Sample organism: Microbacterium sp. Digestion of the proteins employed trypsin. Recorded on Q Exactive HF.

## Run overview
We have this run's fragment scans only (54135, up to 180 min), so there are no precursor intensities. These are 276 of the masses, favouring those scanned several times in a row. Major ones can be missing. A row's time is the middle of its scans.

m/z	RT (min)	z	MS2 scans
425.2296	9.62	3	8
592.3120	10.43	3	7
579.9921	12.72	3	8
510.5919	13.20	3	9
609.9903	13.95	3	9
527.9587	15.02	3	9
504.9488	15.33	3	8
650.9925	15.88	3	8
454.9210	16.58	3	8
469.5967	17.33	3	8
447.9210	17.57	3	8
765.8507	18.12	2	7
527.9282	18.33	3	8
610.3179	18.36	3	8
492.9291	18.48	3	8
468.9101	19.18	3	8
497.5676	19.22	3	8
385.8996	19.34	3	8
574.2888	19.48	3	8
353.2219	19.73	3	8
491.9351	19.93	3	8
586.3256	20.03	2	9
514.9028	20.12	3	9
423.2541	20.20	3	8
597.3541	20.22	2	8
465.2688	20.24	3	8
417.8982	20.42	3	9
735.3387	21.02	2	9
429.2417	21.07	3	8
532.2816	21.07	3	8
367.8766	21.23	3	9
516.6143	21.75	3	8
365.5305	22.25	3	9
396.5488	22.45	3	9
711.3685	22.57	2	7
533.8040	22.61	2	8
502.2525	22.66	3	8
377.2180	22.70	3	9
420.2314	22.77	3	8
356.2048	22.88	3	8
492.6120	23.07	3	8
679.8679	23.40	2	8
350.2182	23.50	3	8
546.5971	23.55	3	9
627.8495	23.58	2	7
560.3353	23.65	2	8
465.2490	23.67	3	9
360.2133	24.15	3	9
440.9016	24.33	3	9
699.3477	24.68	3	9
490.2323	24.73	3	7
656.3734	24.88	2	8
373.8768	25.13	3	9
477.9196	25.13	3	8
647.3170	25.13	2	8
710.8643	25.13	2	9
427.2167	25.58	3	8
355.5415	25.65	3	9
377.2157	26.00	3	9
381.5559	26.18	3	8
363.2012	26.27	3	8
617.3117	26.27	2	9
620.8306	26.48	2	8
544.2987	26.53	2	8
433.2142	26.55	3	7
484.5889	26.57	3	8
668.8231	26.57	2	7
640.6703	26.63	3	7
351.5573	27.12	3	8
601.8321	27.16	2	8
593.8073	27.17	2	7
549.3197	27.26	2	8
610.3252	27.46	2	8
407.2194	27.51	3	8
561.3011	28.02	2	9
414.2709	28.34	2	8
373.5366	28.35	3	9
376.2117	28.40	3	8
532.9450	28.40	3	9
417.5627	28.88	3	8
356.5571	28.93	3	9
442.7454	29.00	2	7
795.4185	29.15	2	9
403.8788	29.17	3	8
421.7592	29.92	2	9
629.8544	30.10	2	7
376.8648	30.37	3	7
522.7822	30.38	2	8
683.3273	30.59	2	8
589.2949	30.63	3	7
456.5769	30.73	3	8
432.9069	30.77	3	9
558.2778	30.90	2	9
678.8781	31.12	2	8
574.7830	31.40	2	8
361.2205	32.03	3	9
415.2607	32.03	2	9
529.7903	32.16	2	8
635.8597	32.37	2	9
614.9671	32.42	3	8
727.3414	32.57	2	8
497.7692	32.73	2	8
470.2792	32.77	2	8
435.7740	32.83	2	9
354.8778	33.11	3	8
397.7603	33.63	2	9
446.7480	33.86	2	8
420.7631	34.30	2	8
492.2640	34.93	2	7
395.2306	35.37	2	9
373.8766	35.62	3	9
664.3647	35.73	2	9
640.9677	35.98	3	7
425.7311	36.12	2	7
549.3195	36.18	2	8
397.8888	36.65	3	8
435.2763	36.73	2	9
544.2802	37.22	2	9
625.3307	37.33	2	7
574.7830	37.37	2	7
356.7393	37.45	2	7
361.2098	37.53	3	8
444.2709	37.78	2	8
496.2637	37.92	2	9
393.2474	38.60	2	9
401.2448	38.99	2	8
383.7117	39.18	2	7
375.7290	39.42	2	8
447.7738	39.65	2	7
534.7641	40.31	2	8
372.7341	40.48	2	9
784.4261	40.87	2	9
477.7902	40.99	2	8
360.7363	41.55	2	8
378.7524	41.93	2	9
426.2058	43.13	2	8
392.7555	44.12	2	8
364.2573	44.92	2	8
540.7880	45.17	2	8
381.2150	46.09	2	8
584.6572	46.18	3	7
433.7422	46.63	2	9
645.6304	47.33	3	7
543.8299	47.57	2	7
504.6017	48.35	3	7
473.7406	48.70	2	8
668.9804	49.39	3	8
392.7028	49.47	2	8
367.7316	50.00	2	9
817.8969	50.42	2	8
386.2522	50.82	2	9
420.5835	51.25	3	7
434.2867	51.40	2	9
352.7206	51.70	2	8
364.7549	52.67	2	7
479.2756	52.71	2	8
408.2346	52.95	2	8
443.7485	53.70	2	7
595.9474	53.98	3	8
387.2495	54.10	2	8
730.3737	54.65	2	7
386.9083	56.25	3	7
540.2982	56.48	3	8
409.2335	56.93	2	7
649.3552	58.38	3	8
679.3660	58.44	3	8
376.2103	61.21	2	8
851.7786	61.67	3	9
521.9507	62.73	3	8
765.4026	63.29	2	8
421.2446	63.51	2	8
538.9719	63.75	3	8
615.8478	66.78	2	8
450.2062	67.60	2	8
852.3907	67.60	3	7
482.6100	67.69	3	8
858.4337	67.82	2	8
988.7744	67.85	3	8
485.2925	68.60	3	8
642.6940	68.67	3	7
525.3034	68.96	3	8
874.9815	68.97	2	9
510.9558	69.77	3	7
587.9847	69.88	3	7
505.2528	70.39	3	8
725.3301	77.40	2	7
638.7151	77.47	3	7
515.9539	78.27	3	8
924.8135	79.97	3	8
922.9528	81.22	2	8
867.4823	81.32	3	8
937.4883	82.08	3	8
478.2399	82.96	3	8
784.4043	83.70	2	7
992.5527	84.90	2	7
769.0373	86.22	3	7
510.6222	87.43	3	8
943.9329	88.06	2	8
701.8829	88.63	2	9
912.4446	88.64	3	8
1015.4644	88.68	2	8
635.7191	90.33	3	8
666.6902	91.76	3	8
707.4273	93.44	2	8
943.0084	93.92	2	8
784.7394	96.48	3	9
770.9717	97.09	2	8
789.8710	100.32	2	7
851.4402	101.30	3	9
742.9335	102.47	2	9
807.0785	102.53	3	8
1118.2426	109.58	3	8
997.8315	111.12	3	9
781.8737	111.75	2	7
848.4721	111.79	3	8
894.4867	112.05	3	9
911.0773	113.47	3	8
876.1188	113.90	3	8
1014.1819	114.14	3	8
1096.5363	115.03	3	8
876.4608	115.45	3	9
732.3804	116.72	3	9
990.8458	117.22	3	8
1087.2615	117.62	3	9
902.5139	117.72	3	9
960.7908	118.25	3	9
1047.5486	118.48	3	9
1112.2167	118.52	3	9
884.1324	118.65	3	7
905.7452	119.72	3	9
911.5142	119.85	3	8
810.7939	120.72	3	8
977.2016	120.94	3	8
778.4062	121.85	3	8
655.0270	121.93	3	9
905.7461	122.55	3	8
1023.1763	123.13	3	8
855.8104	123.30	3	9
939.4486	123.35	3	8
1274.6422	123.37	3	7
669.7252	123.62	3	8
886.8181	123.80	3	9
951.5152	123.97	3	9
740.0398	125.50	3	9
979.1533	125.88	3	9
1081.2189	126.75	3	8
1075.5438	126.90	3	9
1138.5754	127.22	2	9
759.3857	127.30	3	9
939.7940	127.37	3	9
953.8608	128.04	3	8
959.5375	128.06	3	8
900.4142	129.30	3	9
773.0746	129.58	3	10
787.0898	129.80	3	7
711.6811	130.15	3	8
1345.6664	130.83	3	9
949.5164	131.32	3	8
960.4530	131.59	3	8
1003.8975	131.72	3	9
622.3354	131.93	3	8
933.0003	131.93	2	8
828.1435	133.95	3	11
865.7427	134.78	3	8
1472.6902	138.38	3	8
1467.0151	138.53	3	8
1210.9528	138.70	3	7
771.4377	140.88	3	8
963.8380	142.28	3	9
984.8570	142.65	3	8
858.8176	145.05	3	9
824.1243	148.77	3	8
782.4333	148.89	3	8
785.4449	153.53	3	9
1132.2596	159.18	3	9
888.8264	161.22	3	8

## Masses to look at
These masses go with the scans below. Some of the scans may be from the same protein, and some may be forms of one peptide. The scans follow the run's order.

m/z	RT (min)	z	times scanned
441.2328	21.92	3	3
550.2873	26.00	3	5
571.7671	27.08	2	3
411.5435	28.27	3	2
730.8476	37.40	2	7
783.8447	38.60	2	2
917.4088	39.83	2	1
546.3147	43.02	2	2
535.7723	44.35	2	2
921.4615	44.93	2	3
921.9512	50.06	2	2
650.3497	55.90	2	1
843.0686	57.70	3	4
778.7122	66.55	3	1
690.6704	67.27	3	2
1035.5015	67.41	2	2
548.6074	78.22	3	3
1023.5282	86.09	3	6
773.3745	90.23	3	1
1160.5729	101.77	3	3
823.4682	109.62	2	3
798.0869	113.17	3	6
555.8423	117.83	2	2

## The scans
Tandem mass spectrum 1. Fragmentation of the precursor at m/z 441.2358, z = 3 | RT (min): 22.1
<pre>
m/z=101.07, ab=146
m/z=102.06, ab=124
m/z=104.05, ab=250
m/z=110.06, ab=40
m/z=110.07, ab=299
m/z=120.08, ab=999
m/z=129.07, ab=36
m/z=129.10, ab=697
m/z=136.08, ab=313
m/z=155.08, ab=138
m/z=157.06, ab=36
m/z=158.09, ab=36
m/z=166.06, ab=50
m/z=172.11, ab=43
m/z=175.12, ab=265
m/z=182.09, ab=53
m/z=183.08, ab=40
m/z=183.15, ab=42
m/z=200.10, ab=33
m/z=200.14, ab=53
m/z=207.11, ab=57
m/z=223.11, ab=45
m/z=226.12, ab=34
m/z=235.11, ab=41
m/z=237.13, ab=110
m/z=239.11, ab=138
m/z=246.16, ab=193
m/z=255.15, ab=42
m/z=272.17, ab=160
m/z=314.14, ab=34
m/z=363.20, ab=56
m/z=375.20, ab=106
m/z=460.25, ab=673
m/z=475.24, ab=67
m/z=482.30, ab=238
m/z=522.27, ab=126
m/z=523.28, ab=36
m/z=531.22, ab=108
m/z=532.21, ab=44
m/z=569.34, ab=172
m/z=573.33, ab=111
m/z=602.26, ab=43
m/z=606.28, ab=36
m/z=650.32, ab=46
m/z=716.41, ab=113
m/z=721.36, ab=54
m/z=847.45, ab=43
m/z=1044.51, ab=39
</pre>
Match: VHTHMFSPLPR (confidence 90%)
Annotation: y1 +R at 175.12, y2 +P at 272.17, y4 +PL at 482.30, y5 +S at 569.34, y6 +F at 716.41, y7 +M at 847.45, b2 +VH at 237.13, b4 +TH at 475.24, b5 +M at 606.28, y1-NH3 at 158.09, y2-NH3 at 255.15, b2-H2O++ at 110.06, FS-CO internal at 207.11, FS internal at 235.11, HT internal at 239.11, immonium M at 104.05, immonium H at 110.07, immonium F at 120.08
Probably co-isolated: NEDKIAQFEAR, charge 3, m/z 440.89; its peaks: y2 at 246.16, y3 at 375.20, y4 at 522.27, y5 at 650.32, y6 at 721.36

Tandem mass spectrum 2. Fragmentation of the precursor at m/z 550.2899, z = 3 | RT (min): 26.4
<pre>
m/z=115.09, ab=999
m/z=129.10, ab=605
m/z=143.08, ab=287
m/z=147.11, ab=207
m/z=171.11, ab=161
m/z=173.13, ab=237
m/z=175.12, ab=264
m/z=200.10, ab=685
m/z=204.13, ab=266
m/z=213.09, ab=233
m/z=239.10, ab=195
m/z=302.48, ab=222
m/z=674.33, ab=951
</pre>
Match: AAGLVAQHQVPAEAMR (confidence 90%)
Annotation: y1 +R at 175.12, y6 at 674.33, b2 +AA at 143.08, b3 +G at 200.10, a2 at 115.09, GL internal at 171.11

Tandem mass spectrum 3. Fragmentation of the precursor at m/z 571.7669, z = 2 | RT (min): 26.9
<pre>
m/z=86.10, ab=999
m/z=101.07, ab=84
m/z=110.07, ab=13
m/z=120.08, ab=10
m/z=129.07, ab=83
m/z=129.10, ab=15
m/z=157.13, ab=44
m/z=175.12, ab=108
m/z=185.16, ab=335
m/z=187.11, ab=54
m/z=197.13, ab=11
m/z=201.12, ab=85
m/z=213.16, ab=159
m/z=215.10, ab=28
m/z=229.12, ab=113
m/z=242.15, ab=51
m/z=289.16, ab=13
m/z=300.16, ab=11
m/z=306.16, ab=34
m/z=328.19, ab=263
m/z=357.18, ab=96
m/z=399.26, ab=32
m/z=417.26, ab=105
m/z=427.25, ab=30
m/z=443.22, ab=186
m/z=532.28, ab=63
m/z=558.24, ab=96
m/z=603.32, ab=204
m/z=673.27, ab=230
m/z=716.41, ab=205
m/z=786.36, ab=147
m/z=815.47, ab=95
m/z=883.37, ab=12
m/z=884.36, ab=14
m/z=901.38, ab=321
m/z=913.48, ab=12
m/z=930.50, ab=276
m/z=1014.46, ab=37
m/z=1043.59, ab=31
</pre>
Match: GAIDIDDHMR (confidence 99%)
Annotation: y1 +R at 175.12, y2 +M at 306.16, y3 +H at 443.22, y4 +D at 558.24, y5 +D at 673.27, y6 +I at 786.36, y7 +D at 901.38, y8 +I at 1014.46, b2 +GA at 129.07, b3 +I at 242.15, b4 +D at 357.18, y7-H2O at 883.37, y7-NH3 at 884.36, a2 at 101.07, ID-CO internal at 201.12, ID internal at 229.12, AID internal at 300.16, immonium L/I at 86.10, immonium H at 110.07
Probably co-isolated: VLDVLADKNR, charge 2, m/z 571.83; its peaks: b2 at 213.16, y2 at 289.16, b3 at 328.19, y3 at 417.26, b4 at 427.25, y4 at 532.28, y5 at 603.32, y6 at 716.41, y7 at 815.47, y8 at 930.50, y9 at 1043.59

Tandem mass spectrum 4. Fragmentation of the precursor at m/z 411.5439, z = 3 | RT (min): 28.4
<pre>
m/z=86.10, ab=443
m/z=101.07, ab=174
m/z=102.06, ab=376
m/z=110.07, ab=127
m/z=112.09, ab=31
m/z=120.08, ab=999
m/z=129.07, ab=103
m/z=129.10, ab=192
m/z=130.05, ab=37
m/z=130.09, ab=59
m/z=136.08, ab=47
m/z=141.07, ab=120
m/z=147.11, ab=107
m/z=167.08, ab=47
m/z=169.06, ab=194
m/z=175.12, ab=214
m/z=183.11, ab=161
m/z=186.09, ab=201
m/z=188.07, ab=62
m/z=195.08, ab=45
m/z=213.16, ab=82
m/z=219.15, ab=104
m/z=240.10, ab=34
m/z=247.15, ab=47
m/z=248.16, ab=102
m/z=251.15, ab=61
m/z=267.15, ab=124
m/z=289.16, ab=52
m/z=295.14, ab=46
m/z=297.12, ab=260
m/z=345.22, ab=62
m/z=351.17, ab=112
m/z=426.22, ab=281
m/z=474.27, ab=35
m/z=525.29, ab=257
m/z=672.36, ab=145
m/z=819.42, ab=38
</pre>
Match: EGQVFFVHNR (confidence 99%)
Annotation: y1 +R at 175.12, y2 +N at 289.16, y3 +H at 426.22, y4 +V at 525.29, y5 +F at 672.36, y6 +F at 819.42, b2-H2O at 169.06, b3-H2O at 297.12, a1 at 102.06, GQ internal at 186.09, VF-CO internal at 219.15, VF internal at 247.15, FF-CO internal at 267.15, FF internal at 295.14, immonium Q at 101.07, immonium H at 110.07, immonium R-NH3 at 112.09, immonium F at 120.08

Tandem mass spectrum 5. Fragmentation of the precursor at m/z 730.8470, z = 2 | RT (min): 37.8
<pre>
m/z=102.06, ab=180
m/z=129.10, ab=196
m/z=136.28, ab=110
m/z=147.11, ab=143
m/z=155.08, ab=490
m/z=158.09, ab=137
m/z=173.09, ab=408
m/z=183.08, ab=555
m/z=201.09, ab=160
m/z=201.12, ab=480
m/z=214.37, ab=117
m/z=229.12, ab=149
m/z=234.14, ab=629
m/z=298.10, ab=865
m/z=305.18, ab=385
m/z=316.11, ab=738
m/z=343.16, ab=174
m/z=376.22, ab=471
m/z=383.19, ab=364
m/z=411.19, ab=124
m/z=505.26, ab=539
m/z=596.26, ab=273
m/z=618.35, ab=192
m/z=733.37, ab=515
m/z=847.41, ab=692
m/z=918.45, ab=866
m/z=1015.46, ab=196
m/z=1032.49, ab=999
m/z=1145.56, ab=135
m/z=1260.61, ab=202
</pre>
Match: EGEIVRDDSTDPK (confidence 90%)
Annotation: y1 +K at 147.11, y9 at 1032.49, y10 +I at 1145.56, b3 +EGE at 316.11, y1-H2O at 129.10, y9-NH3 at 1015.46, b3-H2O at 298.10, b4-H2O at 411.19, a1 at 102.06

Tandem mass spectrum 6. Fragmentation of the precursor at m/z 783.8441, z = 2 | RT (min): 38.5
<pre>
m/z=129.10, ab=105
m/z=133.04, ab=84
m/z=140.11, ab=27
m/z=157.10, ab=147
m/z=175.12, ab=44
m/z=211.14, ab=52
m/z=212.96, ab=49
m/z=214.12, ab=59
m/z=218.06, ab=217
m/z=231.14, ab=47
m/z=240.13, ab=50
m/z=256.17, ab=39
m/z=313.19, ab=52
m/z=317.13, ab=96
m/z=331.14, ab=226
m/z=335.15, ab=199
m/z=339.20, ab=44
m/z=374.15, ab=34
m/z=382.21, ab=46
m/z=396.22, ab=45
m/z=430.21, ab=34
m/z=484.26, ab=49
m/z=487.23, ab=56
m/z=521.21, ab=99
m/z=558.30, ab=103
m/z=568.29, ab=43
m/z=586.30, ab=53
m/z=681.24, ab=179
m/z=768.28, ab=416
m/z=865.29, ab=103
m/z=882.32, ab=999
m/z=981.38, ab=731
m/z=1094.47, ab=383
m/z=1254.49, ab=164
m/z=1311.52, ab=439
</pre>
Match: VGVGC(+57.02)LVNSC(+57.02)GEC(+57.02)R (confidence 99%)
Annotation: y1 +R at 175.12, y2 +C(+57.02) at 335.15, y4 +GE at 521.21, y5 +C(+57.02) at 681.24, y6 +S at 768.28, y7 +N at 882.32, y8 +V at 981.38, y9 +L at 1094.47, y10 +C(+57.02) at 1254.49, y11 +G at 1311.52, b2 +VG at 157.10, b3 +V at 256.17, b4 +G at 313.19, b6 +C(+57.02)L at 586.30, y7-NH3 at 865.29, b6-H2O at 568.29, a2 at 129.10, a6 at 558.30, VN internal at 214.12, GC(+57.02) internal at 218.06, VGC(+57.02) internal at 317.13, GC(+57.02)L internal at 331.14, GVGC(+57.02) internal at 374.15, VGC(+57.02)L internal at 430.21, C(+57.02)LVN internal at 487.23, immonium C(cam) at 133.04

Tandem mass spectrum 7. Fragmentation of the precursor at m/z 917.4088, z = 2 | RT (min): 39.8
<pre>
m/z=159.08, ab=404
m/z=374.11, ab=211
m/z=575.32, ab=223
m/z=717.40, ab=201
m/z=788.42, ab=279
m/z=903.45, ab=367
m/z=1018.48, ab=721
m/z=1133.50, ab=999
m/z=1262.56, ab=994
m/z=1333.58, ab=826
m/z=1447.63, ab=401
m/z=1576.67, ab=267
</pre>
Match: SAVENAEDDDAAAEASLR (confidence 99%)
Annotation: y5 at 575.32, y7 +AA at 717.40, y8 +A at 788.42, y9 +D at 903.45, y10 +D at 1018.48, y11 +D at 1133.50, y12 +E at 1262.56, y13 +A at 1333.58, y14 +N at 1447.63, y15 +E at 1576.67, b2 +SA at 159.08

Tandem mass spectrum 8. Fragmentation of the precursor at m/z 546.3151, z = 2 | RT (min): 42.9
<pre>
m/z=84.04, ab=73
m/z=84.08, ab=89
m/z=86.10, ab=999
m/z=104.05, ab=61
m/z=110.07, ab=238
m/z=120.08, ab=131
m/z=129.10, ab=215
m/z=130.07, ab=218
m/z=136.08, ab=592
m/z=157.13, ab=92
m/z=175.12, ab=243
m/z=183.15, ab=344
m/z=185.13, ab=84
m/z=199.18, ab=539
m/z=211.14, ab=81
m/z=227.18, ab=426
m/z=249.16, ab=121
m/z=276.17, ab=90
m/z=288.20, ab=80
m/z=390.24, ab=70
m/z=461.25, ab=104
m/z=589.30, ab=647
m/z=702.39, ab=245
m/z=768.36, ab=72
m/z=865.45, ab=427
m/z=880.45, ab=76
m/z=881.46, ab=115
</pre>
Match: LIYIGAGTAGR (confidence 99%)
Annotation: y1 +R at 175.12, y5 at 461.25, y7 +GA at 589.30, y8 +I at 702.39, y9 +Y at 865.45, b2 +LI at 227.18, b3 +Y at 390.24, a2 at 199.18, immonium L/I at 86.10, immonium Y at 136.08

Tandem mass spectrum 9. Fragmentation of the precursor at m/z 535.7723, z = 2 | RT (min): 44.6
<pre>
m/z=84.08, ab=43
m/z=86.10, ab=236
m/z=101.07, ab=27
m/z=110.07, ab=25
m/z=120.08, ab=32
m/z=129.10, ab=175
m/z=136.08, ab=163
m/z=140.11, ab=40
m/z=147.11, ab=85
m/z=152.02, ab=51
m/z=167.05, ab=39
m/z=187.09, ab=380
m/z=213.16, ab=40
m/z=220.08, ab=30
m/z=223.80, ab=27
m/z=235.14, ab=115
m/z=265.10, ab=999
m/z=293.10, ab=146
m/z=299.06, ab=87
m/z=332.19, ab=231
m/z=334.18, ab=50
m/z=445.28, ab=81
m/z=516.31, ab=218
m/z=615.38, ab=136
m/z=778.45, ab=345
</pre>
Match: no peptide assigned

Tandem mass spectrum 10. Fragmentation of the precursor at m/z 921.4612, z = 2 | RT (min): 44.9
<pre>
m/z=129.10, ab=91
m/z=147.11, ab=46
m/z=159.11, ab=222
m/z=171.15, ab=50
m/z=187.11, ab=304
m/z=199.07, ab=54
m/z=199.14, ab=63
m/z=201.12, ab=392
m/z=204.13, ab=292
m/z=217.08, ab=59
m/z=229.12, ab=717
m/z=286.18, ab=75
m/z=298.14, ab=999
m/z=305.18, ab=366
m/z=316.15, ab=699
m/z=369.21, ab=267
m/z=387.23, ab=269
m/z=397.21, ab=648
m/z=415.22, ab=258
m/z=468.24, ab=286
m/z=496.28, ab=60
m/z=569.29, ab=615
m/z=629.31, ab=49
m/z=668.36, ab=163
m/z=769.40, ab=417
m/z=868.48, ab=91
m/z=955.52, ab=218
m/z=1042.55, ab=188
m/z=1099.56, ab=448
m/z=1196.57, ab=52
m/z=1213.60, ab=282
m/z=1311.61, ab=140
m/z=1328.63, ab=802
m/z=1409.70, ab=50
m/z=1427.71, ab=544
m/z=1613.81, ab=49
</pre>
Match: VESVVDNGSSVTVTYTGK (confidence 99%)
Annotation: y1 +K at 147.11, y2 +G at 204.13, y3 +T at 305.18, y4 +Y at 468.24, y5 +T at 569.29, y6 +V at 668.36, y7 +T at 769.40, y8 +V at 868.48, y9 +S at 955.52, y10 +S at 1042.55, y11 +G at 1099.56, y12 +N at 1213.60, y13 +D at 1328.63, y14 +V at 1427.71, y16 +SV at 1613.81, b2 +VE at 229.12, b3 +S at 316.15, b4 +V at 415.22, b6 +VD at 629.31, y1-H2O at 129.10, y2-NH3 at 187.11, y12-NH3 at 1196.57, y13-NH3 at 1311.61, y14-H2O at 1409.70, b3-H2O at 298.14, b4-H2O at 397.21, b5-H2O at 496.28, a2 at 201.12, a4 at 387.23, VV-CO internal at 171.15, ES-H2O internal at 199.07, VV internal at 199.14, ES internal at 217.08, SVV internal at 286.18

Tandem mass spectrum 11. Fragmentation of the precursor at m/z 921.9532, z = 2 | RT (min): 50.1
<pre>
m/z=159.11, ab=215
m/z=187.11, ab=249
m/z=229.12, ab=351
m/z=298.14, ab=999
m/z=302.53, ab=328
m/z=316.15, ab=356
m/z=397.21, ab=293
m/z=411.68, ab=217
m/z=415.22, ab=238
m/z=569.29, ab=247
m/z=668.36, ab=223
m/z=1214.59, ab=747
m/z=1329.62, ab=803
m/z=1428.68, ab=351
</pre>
Relative to scan 10, this peptide measures about 0.98 Da heavier. The peaks in common include scan 10's b2, b3, b4, y5 and y6. Moved by the same mass: scan 10's y12 to 1214.59, y13 to 1329.62, y14 to 1428.68.
Match: VESVVDN(+0.98)GSSVTVTYTGK (confidence 80%)
Annotation: y5 at 569.29, y6 +V at 668.36, y12 at 1214.59, y13 +D at 1329.62, y14 +V at 1428.68, b2 +VE at 229.12, b3 +S at 316.15, b4 +V at 415.22, y2-NH3 at 187.11, b3-H2O at 298.14, b4-H2O at 397.21

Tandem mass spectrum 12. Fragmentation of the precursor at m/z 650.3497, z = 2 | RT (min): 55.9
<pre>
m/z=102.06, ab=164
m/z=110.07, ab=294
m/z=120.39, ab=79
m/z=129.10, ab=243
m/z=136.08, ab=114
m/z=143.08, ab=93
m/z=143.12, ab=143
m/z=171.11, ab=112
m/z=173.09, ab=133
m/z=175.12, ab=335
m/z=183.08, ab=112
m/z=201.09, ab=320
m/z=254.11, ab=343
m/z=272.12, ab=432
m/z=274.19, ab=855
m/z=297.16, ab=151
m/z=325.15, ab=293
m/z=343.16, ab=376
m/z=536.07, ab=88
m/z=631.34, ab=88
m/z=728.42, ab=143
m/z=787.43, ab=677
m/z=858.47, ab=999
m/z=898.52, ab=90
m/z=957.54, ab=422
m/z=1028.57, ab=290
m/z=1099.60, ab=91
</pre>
Match: EAAAVAGVELDVR (confidence 99%)
Annotation: y1 +R at 175.12, y2 +V at 274.19, y5 +ELD at 631.34, y7 +GV at 787.43, y8 +A at 858.47, y9 +V at 957.54, y10 +A at 1028.57, y11 +A at 1099.60, b2 +EA at 201.09, b3 +A at 272.12, b4 +A at 343.16, b2-H2O at 183.08, b3-H2O at 254.11, b4-H2O at 325.15, a1 at 102.06, a2 at 173.09, AA internal at 143.08, AV-CO internal at 143.12, AV internal at 171.11

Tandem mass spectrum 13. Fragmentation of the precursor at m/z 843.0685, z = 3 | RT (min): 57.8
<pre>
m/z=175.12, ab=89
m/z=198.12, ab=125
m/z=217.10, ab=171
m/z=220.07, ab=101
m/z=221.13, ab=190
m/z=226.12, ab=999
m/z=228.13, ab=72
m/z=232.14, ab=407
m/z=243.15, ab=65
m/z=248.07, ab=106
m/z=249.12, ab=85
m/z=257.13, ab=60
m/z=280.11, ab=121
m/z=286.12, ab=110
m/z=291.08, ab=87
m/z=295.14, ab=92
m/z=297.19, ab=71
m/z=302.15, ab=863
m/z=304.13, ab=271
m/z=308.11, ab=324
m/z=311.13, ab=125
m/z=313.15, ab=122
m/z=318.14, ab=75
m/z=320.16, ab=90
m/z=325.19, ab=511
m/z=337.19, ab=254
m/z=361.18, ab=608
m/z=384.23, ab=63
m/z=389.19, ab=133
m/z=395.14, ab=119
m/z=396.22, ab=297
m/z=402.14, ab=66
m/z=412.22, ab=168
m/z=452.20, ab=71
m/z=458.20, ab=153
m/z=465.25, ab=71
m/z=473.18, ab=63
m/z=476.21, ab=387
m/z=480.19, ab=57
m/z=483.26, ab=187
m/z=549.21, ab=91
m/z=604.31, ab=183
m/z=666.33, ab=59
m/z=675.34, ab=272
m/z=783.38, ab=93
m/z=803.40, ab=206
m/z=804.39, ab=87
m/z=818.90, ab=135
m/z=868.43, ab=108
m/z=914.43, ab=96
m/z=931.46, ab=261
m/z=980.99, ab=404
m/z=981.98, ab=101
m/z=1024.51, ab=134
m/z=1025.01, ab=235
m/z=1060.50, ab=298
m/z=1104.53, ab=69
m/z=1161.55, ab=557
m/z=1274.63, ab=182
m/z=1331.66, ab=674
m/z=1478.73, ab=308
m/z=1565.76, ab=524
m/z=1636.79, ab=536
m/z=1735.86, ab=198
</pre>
Match: ATFC(+57.02)SPQVASFGLTEQQAKDEGR (confidence 99%)
Annotation: y1 +R at 175.12, y2 +G at 232.14, y3 +E at 361.18, y4 +D at 476.21, y5 +K at 604.31, y6 +A at 675.34, y7 +Q at 803.40, y8 +Q at 931.46, y9 +E at 1060.50, y10 +T at 1161.55, y11 +L at 1274.63, y12 +G at 1331.66, y12++ at 666.33, y13 +F at 1478.73, y14 +S at 1565.76, y14++ at 783.38, y15 +A at 1636.79, y15++ at 818.90, y16 +V at 1735.86, y16++ at 868.43, y18++ +PQ at 980.99, y19++ +S at 1024.51, y20++ +C(+57.02) at 1104.53, b3 +ATF at 320.16, b4 +C(+57.02) at 480.19, y4-H2O at 458.20, y8-NH3 at 914.43, b3-H2O at 302.15, b5-H2O at 549.21, a4 at 452.20, PQ-CO internal at 198.12, C(+57.02)S-CO internal at 220.07, TF-CO internal at 221.13, PQ internal at 226.12, QV internal at 228.13, C(+57.02)S internal at 248.07, TF internal at 249.12, FC(+57.02)-CO internal at 280.11, SPQ-H2O internal at 295.14, FC(+57.02) internal at 308.11, SPQ internal at 313.15, PQV internal at 325.19, FC(+57.02)S internal at 395.14, PQVA internal at 396.22, SPQV internal at 412.22, C(+57.02)SPQ internal at 473.18, PQVAS internal at 483.26, y19++ isotope at 1025.01

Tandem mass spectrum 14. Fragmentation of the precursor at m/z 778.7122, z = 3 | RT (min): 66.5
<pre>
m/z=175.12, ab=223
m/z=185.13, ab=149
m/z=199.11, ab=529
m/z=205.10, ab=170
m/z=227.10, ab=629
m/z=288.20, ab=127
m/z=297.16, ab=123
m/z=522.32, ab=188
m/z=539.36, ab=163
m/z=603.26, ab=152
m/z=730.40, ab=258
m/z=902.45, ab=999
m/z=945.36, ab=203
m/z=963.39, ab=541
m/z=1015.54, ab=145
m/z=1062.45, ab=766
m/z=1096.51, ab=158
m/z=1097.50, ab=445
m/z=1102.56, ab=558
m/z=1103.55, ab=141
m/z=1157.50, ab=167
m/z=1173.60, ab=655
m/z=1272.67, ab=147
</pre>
Match: MRAEDSEGSVVASLGDFGHLTR (confidence 90%)
Annotation: y1 +R at 175.12, y6 at 730.40, y8 +GD at 902.45, y9 +L at 1015.54, y10 +S at 1102.56, y11 +A at 1173.60, y12 +V at 1272.67, b5 at 603.26, b9 at 963.39, b10 +V at 1062.45

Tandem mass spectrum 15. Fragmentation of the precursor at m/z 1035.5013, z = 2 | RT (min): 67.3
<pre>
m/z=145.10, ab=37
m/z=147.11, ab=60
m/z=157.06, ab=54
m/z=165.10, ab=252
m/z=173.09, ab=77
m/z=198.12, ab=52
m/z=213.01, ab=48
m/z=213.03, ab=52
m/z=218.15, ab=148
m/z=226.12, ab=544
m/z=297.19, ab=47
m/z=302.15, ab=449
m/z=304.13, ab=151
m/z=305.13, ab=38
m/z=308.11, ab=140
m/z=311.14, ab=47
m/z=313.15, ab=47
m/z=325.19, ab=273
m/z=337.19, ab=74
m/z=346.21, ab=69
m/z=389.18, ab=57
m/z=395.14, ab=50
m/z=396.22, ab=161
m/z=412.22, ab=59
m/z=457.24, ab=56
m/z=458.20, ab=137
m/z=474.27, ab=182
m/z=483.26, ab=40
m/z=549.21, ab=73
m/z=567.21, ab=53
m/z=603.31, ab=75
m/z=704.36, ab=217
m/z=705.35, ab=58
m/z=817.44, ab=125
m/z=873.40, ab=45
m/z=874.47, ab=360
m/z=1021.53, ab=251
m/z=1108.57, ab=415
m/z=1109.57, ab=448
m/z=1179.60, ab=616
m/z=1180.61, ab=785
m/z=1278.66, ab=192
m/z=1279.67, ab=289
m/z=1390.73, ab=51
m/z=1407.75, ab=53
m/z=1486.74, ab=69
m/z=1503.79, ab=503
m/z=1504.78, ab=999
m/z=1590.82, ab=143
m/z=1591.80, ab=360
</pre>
Relative to scan 13, this peptide measures about 457.20 Da lighter. Moved by the same mass: that scan's y5 to 147.11 (y1 here), y6 to 218.15 (y2 here), y7 to 346.21 (y3 here), y8 to 474.27 (y4 here), y9 to 603.31 (y5 here).
Match: ATFC(+57.02)SPQVASFGLTEQQAK (confidence 99%)
Annotation: y1 +K at 147.11, y2 +A at 218.15, y3 +Q at 346.21, y4 +Q at 474.27, y5 +E at 603.31, y6 +T at 704.36, y7 +L at 817.44, y8 +G at 874.47, y9 +F at 1021.53, y10 +S at 1108.57, y11 +A at 1179.60, y12 +V at 1278.66, y14 +PQ at 1503.79, y15 +S at 1590.82, b2 +AT at 173.09, b5 +FC(+57.02)S at 567.21, y4-NH3 at 457.24, y14-NH3 at 1486.74, b3-H2O at 302.15, b5-H2O at 549.21, b8-H2O at 873.40, a2 at 145.10, PQ-CO internal at 198.12, PQ internal at 226.12, FC(+57.02) internal at 308.11, SPQ internal at 313.15, PQV internal at 325.19, FC(+57.02)S internal at 395.14, PQVA internal at 396.22, SPQV internal at 412.22, PQVAS internal at 483.26, y10 isotope at 1109.57, y11 isotope at 1180.61, y12 isotope at 1279.67

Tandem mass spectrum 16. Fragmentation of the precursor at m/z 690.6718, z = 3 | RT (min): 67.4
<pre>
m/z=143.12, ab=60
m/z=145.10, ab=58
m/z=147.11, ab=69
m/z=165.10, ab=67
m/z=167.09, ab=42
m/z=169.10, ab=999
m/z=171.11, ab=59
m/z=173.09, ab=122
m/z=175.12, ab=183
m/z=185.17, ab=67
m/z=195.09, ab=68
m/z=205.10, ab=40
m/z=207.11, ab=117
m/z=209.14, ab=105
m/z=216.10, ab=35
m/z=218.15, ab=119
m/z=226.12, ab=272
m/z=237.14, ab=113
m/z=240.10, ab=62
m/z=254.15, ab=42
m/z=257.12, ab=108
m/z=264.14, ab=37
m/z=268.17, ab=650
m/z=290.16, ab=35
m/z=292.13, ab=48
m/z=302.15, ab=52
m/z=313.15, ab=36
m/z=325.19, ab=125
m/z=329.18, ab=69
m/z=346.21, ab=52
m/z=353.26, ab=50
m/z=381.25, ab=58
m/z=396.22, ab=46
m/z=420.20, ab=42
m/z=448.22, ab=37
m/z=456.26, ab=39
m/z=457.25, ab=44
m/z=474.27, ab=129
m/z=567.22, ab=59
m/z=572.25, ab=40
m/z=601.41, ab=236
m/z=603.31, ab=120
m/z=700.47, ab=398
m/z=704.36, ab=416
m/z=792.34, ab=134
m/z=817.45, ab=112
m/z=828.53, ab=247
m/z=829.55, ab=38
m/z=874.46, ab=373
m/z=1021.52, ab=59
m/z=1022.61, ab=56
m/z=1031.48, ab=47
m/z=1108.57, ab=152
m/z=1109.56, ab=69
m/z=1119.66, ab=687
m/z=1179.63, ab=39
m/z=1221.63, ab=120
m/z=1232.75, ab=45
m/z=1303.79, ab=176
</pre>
Same neutral mass as scan 15, in a different charge state and at about the same time. The peaks in common include scan 15's y3, y4, y5, y6, y7, y8, y9 and y10.
Match: ATFC(+57.02)SPQVASFGLTEQQAK (confidence 99%)
Annotation: y1 +K at 147.11, y2 +A at 218.15, y3 +Q at 346.21, y4 +Q at 474.27, y5 +E at 603.31, y6 +T at 704.36, y7 +L at 817.45, y8 +G at 874.46, y9 +F at 1021.52, y10 +S at 1108.57, b2 +AT at 173.09, b5 +FC(+57.02)S at 567.22, b7 +PQ at 792.34, y3-NH3 at 329.18, y4-H2O at 456.26, y4-NH3 at 457.25, b3-H2O at 302.15, a2 at 145.10, SFG internal at 292.13, SPQ internal at 313.15, PQV internal at 325.19, PQVA internal at 396.22

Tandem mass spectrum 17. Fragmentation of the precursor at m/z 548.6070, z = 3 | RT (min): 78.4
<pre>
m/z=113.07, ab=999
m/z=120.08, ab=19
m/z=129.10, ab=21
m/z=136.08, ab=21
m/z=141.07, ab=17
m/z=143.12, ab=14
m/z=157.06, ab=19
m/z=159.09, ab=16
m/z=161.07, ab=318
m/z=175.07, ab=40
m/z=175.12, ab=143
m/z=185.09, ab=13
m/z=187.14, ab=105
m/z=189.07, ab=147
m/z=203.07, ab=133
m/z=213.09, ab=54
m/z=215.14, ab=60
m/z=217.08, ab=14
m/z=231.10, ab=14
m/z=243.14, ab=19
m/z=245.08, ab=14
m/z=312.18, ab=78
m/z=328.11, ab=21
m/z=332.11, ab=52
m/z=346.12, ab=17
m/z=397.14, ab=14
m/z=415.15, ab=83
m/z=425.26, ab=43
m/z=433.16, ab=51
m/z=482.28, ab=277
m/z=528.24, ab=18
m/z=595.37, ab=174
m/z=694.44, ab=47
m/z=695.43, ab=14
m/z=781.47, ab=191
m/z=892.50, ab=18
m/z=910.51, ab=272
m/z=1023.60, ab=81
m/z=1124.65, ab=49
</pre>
Match: GMSDETIESVLGLHR (confidence 99%)
Annotation: y1 +R at 175.12, y2 +H at 312.18, y3 +L at 425.26, y4 +G at 482.28, y5 +L at 595.37, y6 +V at 694.44, y7 +S at 781.47, y8 +E at 910.51, y9 +I at 1023.60, y10 +T at 1124.65, b2 +GM at 189.07, y8-H2O at 892.50, a2 at 161.07, SD-CO internal at 175.07, TI-CO internal at 187.14, SD internal at 203.07, ET-H2O internal at 213.09, TI internal at 215.14, ES internal at 217.08, ET internal at 231.10, IE internal at 243.14, DE internal at 245.08, DET-H2O internal at 328.11, SDE internal at 332.11, DET internal at 346.12, SDET internal at 433.16

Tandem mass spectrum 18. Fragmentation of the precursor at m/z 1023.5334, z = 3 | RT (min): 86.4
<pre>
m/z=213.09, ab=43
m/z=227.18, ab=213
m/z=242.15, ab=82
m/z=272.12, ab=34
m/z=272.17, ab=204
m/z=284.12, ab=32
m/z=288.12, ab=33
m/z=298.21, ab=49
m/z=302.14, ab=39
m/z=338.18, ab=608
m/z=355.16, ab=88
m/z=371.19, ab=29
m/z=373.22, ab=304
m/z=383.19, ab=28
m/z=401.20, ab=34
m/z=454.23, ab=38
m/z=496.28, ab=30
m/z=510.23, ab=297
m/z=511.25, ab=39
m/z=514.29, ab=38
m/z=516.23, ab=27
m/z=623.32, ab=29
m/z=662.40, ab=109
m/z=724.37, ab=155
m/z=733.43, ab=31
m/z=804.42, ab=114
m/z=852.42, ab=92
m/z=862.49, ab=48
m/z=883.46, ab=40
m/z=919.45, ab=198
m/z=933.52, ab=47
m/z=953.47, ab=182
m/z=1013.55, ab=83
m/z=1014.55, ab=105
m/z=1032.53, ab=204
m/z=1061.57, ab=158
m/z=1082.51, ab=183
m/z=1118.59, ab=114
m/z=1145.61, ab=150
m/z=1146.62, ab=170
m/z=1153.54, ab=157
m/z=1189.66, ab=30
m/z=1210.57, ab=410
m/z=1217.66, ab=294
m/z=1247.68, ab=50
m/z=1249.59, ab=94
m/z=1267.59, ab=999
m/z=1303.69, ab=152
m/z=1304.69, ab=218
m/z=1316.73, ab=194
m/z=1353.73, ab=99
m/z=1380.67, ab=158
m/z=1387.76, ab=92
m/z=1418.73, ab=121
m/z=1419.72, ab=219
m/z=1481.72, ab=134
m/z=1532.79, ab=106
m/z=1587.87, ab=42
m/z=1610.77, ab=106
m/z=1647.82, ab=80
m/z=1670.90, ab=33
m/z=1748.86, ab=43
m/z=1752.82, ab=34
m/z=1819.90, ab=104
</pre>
Match: LQLAHVAEAQGVVAAETIGGAETQTLGDYR (confidence 90%)
Annotation: y2 +YR at 338.18, y4 +GD at 510.23, y5 +L at 623.32, y6 +T at 724.37, y7 +Q at 852.42, y8 +T at 953.47, y9 +E at 1082.51, y10 +A at 1153.54, y11 +G at 1210.57, y12 +G at 1267.59, y13 +I at 1380.67, y14 +T at 1481.72, y15 +E at 1610.77, y17 +AA at 1752.82, b2 +LQ at 242.15, b6 at 662.40, b7 +A at 733.43, b8 +E at 862.49, b9 +A at 933.52, b10 +Q at 1061.57, b11 +G at 1118.59, b12 +V at 1217.66, b13 +V at 1316.73, b14 +A at 1387.76, b16 +AE at 1587.87, y12-H2O at 1249.59, b17-H2O at 1670.90, a12 at 1189.66, AEA internal at 272.12, AET-H2O internal at 284.12, AET internal at 302.14, VAEA internal at 371.19, ETIG internal at 401.20

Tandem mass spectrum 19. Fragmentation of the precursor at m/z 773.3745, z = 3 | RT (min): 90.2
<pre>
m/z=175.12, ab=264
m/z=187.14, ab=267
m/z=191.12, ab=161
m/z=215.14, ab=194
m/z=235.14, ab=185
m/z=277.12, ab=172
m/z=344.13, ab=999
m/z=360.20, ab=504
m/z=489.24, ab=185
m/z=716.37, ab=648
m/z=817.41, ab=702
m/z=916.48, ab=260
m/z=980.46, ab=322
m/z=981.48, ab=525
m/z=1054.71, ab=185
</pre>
Match: VYENDDLPLPMDVTGAVEGQR (confidence 90%)
Annotation: y1 +R at 175.12, y3 +GQ at 360.20, y4 +E at 489.24, y7 +GAV at 716.37, y8 +T at 817.41, y9 +V at 916.48, a2 at 235.14, PMD internal at 344.13

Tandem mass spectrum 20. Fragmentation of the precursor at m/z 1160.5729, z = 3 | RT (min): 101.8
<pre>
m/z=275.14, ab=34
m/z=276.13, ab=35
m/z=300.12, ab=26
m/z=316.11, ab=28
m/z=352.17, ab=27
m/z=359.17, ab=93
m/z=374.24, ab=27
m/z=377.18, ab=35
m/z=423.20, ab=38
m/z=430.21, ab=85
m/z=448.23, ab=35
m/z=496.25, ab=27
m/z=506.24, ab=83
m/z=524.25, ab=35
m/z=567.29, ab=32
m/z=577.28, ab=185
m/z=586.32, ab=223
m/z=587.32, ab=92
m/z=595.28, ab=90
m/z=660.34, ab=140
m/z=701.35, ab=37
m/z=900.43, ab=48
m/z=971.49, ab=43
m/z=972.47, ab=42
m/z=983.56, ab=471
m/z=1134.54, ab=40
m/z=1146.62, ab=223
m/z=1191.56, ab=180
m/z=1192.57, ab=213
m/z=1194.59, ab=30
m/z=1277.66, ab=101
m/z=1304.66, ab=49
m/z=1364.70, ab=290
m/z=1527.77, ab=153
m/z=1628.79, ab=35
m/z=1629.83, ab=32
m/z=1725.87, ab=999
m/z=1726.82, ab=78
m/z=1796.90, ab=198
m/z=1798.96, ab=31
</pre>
Match: RPGDQAGAFAIVDRAAEVLDWHAERSVDDGVR isolated at M+1 (confidence 35%)
Annotation: y6 at 660.34, b8++ at 377.18, b9 +F at 900.43, b10 +A at 971.49, b17 at 1725.87, GAF internal at 276.13

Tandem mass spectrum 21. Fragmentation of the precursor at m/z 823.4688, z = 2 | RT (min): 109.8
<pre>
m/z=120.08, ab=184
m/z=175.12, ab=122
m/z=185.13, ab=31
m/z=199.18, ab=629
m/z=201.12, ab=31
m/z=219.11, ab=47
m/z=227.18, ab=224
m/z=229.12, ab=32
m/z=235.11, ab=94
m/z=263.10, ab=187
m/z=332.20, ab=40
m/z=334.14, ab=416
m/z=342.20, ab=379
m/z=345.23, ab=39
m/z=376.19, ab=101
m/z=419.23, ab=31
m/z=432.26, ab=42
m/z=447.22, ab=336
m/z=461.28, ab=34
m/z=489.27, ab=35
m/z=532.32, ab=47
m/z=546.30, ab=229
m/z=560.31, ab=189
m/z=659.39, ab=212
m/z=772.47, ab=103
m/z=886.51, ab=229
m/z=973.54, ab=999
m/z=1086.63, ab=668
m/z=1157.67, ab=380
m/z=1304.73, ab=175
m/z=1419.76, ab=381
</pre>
Match: LIDFAISNLINSGLR (confidence 99%)
Annotation: y1 +R at 175.12, y3 +GL at 345.23, y4 +S at 432.26, y5 +N at 546.30, y6 +I at 659.39, y7 +L at 772.47, y8 +N at 886.51, y9 +S at 973.54, y10 +I at 1086.63, y11 +A at 1157.67, y12 +F at 1304.73, y13 +D at 1419.76, b2 +LI at 227.18, b3 +D at 342.20, b4 +F at 489.27, b5 +A at 560.31, a2 at 199.18, a4 at 461.28, a5 at 532.32, AI internal at 185.13, IS internal at 201.12, FA internal at 219.11, ID internal at 229.12, DF-CO internal at 235.11, DF internal at 263.10, FAI internal at 332.20, DFA internal at 334.14, IDF internal at 376.19, FAIS internal at 419.23, IDFA internal at 447.22, immonium F at 120.08

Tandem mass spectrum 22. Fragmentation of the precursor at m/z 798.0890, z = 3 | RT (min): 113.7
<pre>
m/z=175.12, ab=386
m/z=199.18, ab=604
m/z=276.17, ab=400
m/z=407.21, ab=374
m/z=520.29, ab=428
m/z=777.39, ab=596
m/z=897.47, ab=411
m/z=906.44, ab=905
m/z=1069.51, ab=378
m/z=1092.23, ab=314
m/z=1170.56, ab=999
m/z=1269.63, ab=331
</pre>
Match: LLPGVTLSENVVTYEEQIMTR (confidence 90%)
Annotation: y1 +R at 175.12, y2 +T at 276.17, y3 +M at 407.21, y4 +I at 520.29, y6 +EQ at 777.39, y7 +E at 906.44, y8 +Y at 1069.51, y9 +T at 1170.56, y10 +V at 1269.63, a2 at 199.18

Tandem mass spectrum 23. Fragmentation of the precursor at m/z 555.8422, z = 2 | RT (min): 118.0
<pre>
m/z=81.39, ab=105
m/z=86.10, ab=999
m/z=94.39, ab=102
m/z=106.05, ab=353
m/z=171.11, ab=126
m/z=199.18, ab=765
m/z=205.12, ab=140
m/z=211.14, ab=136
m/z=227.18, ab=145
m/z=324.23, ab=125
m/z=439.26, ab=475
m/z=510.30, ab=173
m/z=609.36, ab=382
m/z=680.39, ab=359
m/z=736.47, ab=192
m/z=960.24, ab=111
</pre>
Match: ILPLLDAVAVS (confidence 99%)
Annotation: y1 +S at 106.05, y2 +V at 205.12, b2 +IL at 227.18, b3 +P at 324.23, b7 at 736.47, a2 at 199.18, AV internal at 171.11, LP internal at 211.14, PLLD internal at 439.26, PLLDA internal at 510.30, PLLDAV internal at 609.36, immonium L/I at 86.10

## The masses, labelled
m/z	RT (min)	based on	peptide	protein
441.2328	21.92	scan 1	VHTHMFSPLPR	Helix-turn-helix domain-containing protein (A0ACD4B2Q4)
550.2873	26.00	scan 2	AAGLVAQHQVPAEAMR	-
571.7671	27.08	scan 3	GAIDIDDHMR	lpdA
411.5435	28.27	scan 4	EGQVFFVHNR	-
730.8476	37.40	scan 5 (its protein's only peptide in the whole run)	EGEIVRDDSTDPK	O-methyltransferase (A0A4Y4B5N3) (rests on one peptide)
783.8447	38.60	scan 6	VGVGC(+57.02)LVNSC(+57.02)GEC(+57.02)R	NAD(P)-dependent alcohol dehydrogenase (A0ACD4B7N1)
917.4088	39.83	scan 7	SAVENAEDDDAAAEASLR	murQ
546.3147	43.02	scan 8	LIYIGAGTAGR	murQ
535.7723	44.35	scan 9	unknown	-
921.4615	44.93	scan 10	VESVVDNGSSVTVTYTGK	lpdA
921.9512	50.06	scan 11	VESVVDN(+0.98)GSSVTVTYTGK (uncertain)	lpdA, if the peptide is right
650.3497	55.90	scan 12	EAAAVAGVELDVR	-
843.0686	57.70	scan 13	ATFC(+57.02)SPQVASFGLTEQQAKDEGR	lpdA
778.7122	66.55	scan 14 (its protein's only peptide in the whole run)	MRAEDSEGSVVASLGDFGHLTR	Uncharacterized protein (A0AAD3X7G5) (rests on one peptide)
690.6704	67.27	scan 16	ATFC(+57.02)SPQVASFGLTEQQAK	lpdA
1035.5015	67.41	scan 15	ATFC(+57.02)SPQVASFGLTEQQAK	lpdA
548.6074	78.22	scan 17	GMSDETIESVLGLHR	Helix-turn-helix domain-containing protein (A0ACD4B2Q4)
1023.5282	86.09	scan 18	LQLAHVAEAQGVVAAETIGGAETQTLGDYR	lpdA
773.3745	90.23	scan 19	VYENDDLPLPMDVTGAVEGQR	Helix-turn-helix domain-containing protein (A0ACD4B2Q4)
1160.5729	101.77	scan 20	RPGDQAGAFAIVDRAAEVLDWHAERSVDDGVR isolated at M+1 (only a guess)	-
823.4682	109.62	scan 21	LIDFAISNLINSGLR	glgC
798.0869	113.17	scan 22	LLPGVTLSENVVTYEEQIMTR	lpdA
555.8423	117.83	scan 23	ILPLLDAVAVS	-

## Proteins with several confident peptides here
- Scans 1, 17 and 19: 3 peptides of Helix-turn-helix domain-containing protein (NMQ05_12465, A0ACD4B2Q4, Microbacterium maritypicum). These scans cover residues 107-121, 330-350 and 449-459 of its 480 residues.
- Scans 3, 10, 13, 15, 16, 18 and 22: 6 peptides of Dihydrolipoyl dehydrogenase (lpdA, A0ACD4B9U1, Microbacterium maritypicum). These scans cover residues 148-168, 235-252, 290-299, 315-344 and 349-371 of its 465 residues. Scan 11 may belong here too.
- Scans 7 and 8: 2 peptides of N-acetylmuramic acid 6-phosphate etherase (murQ, A0AAD3X3Q7, Microbacterium maritypicum). These scans cover residues 77-87 and 120-137 of its 311 residues.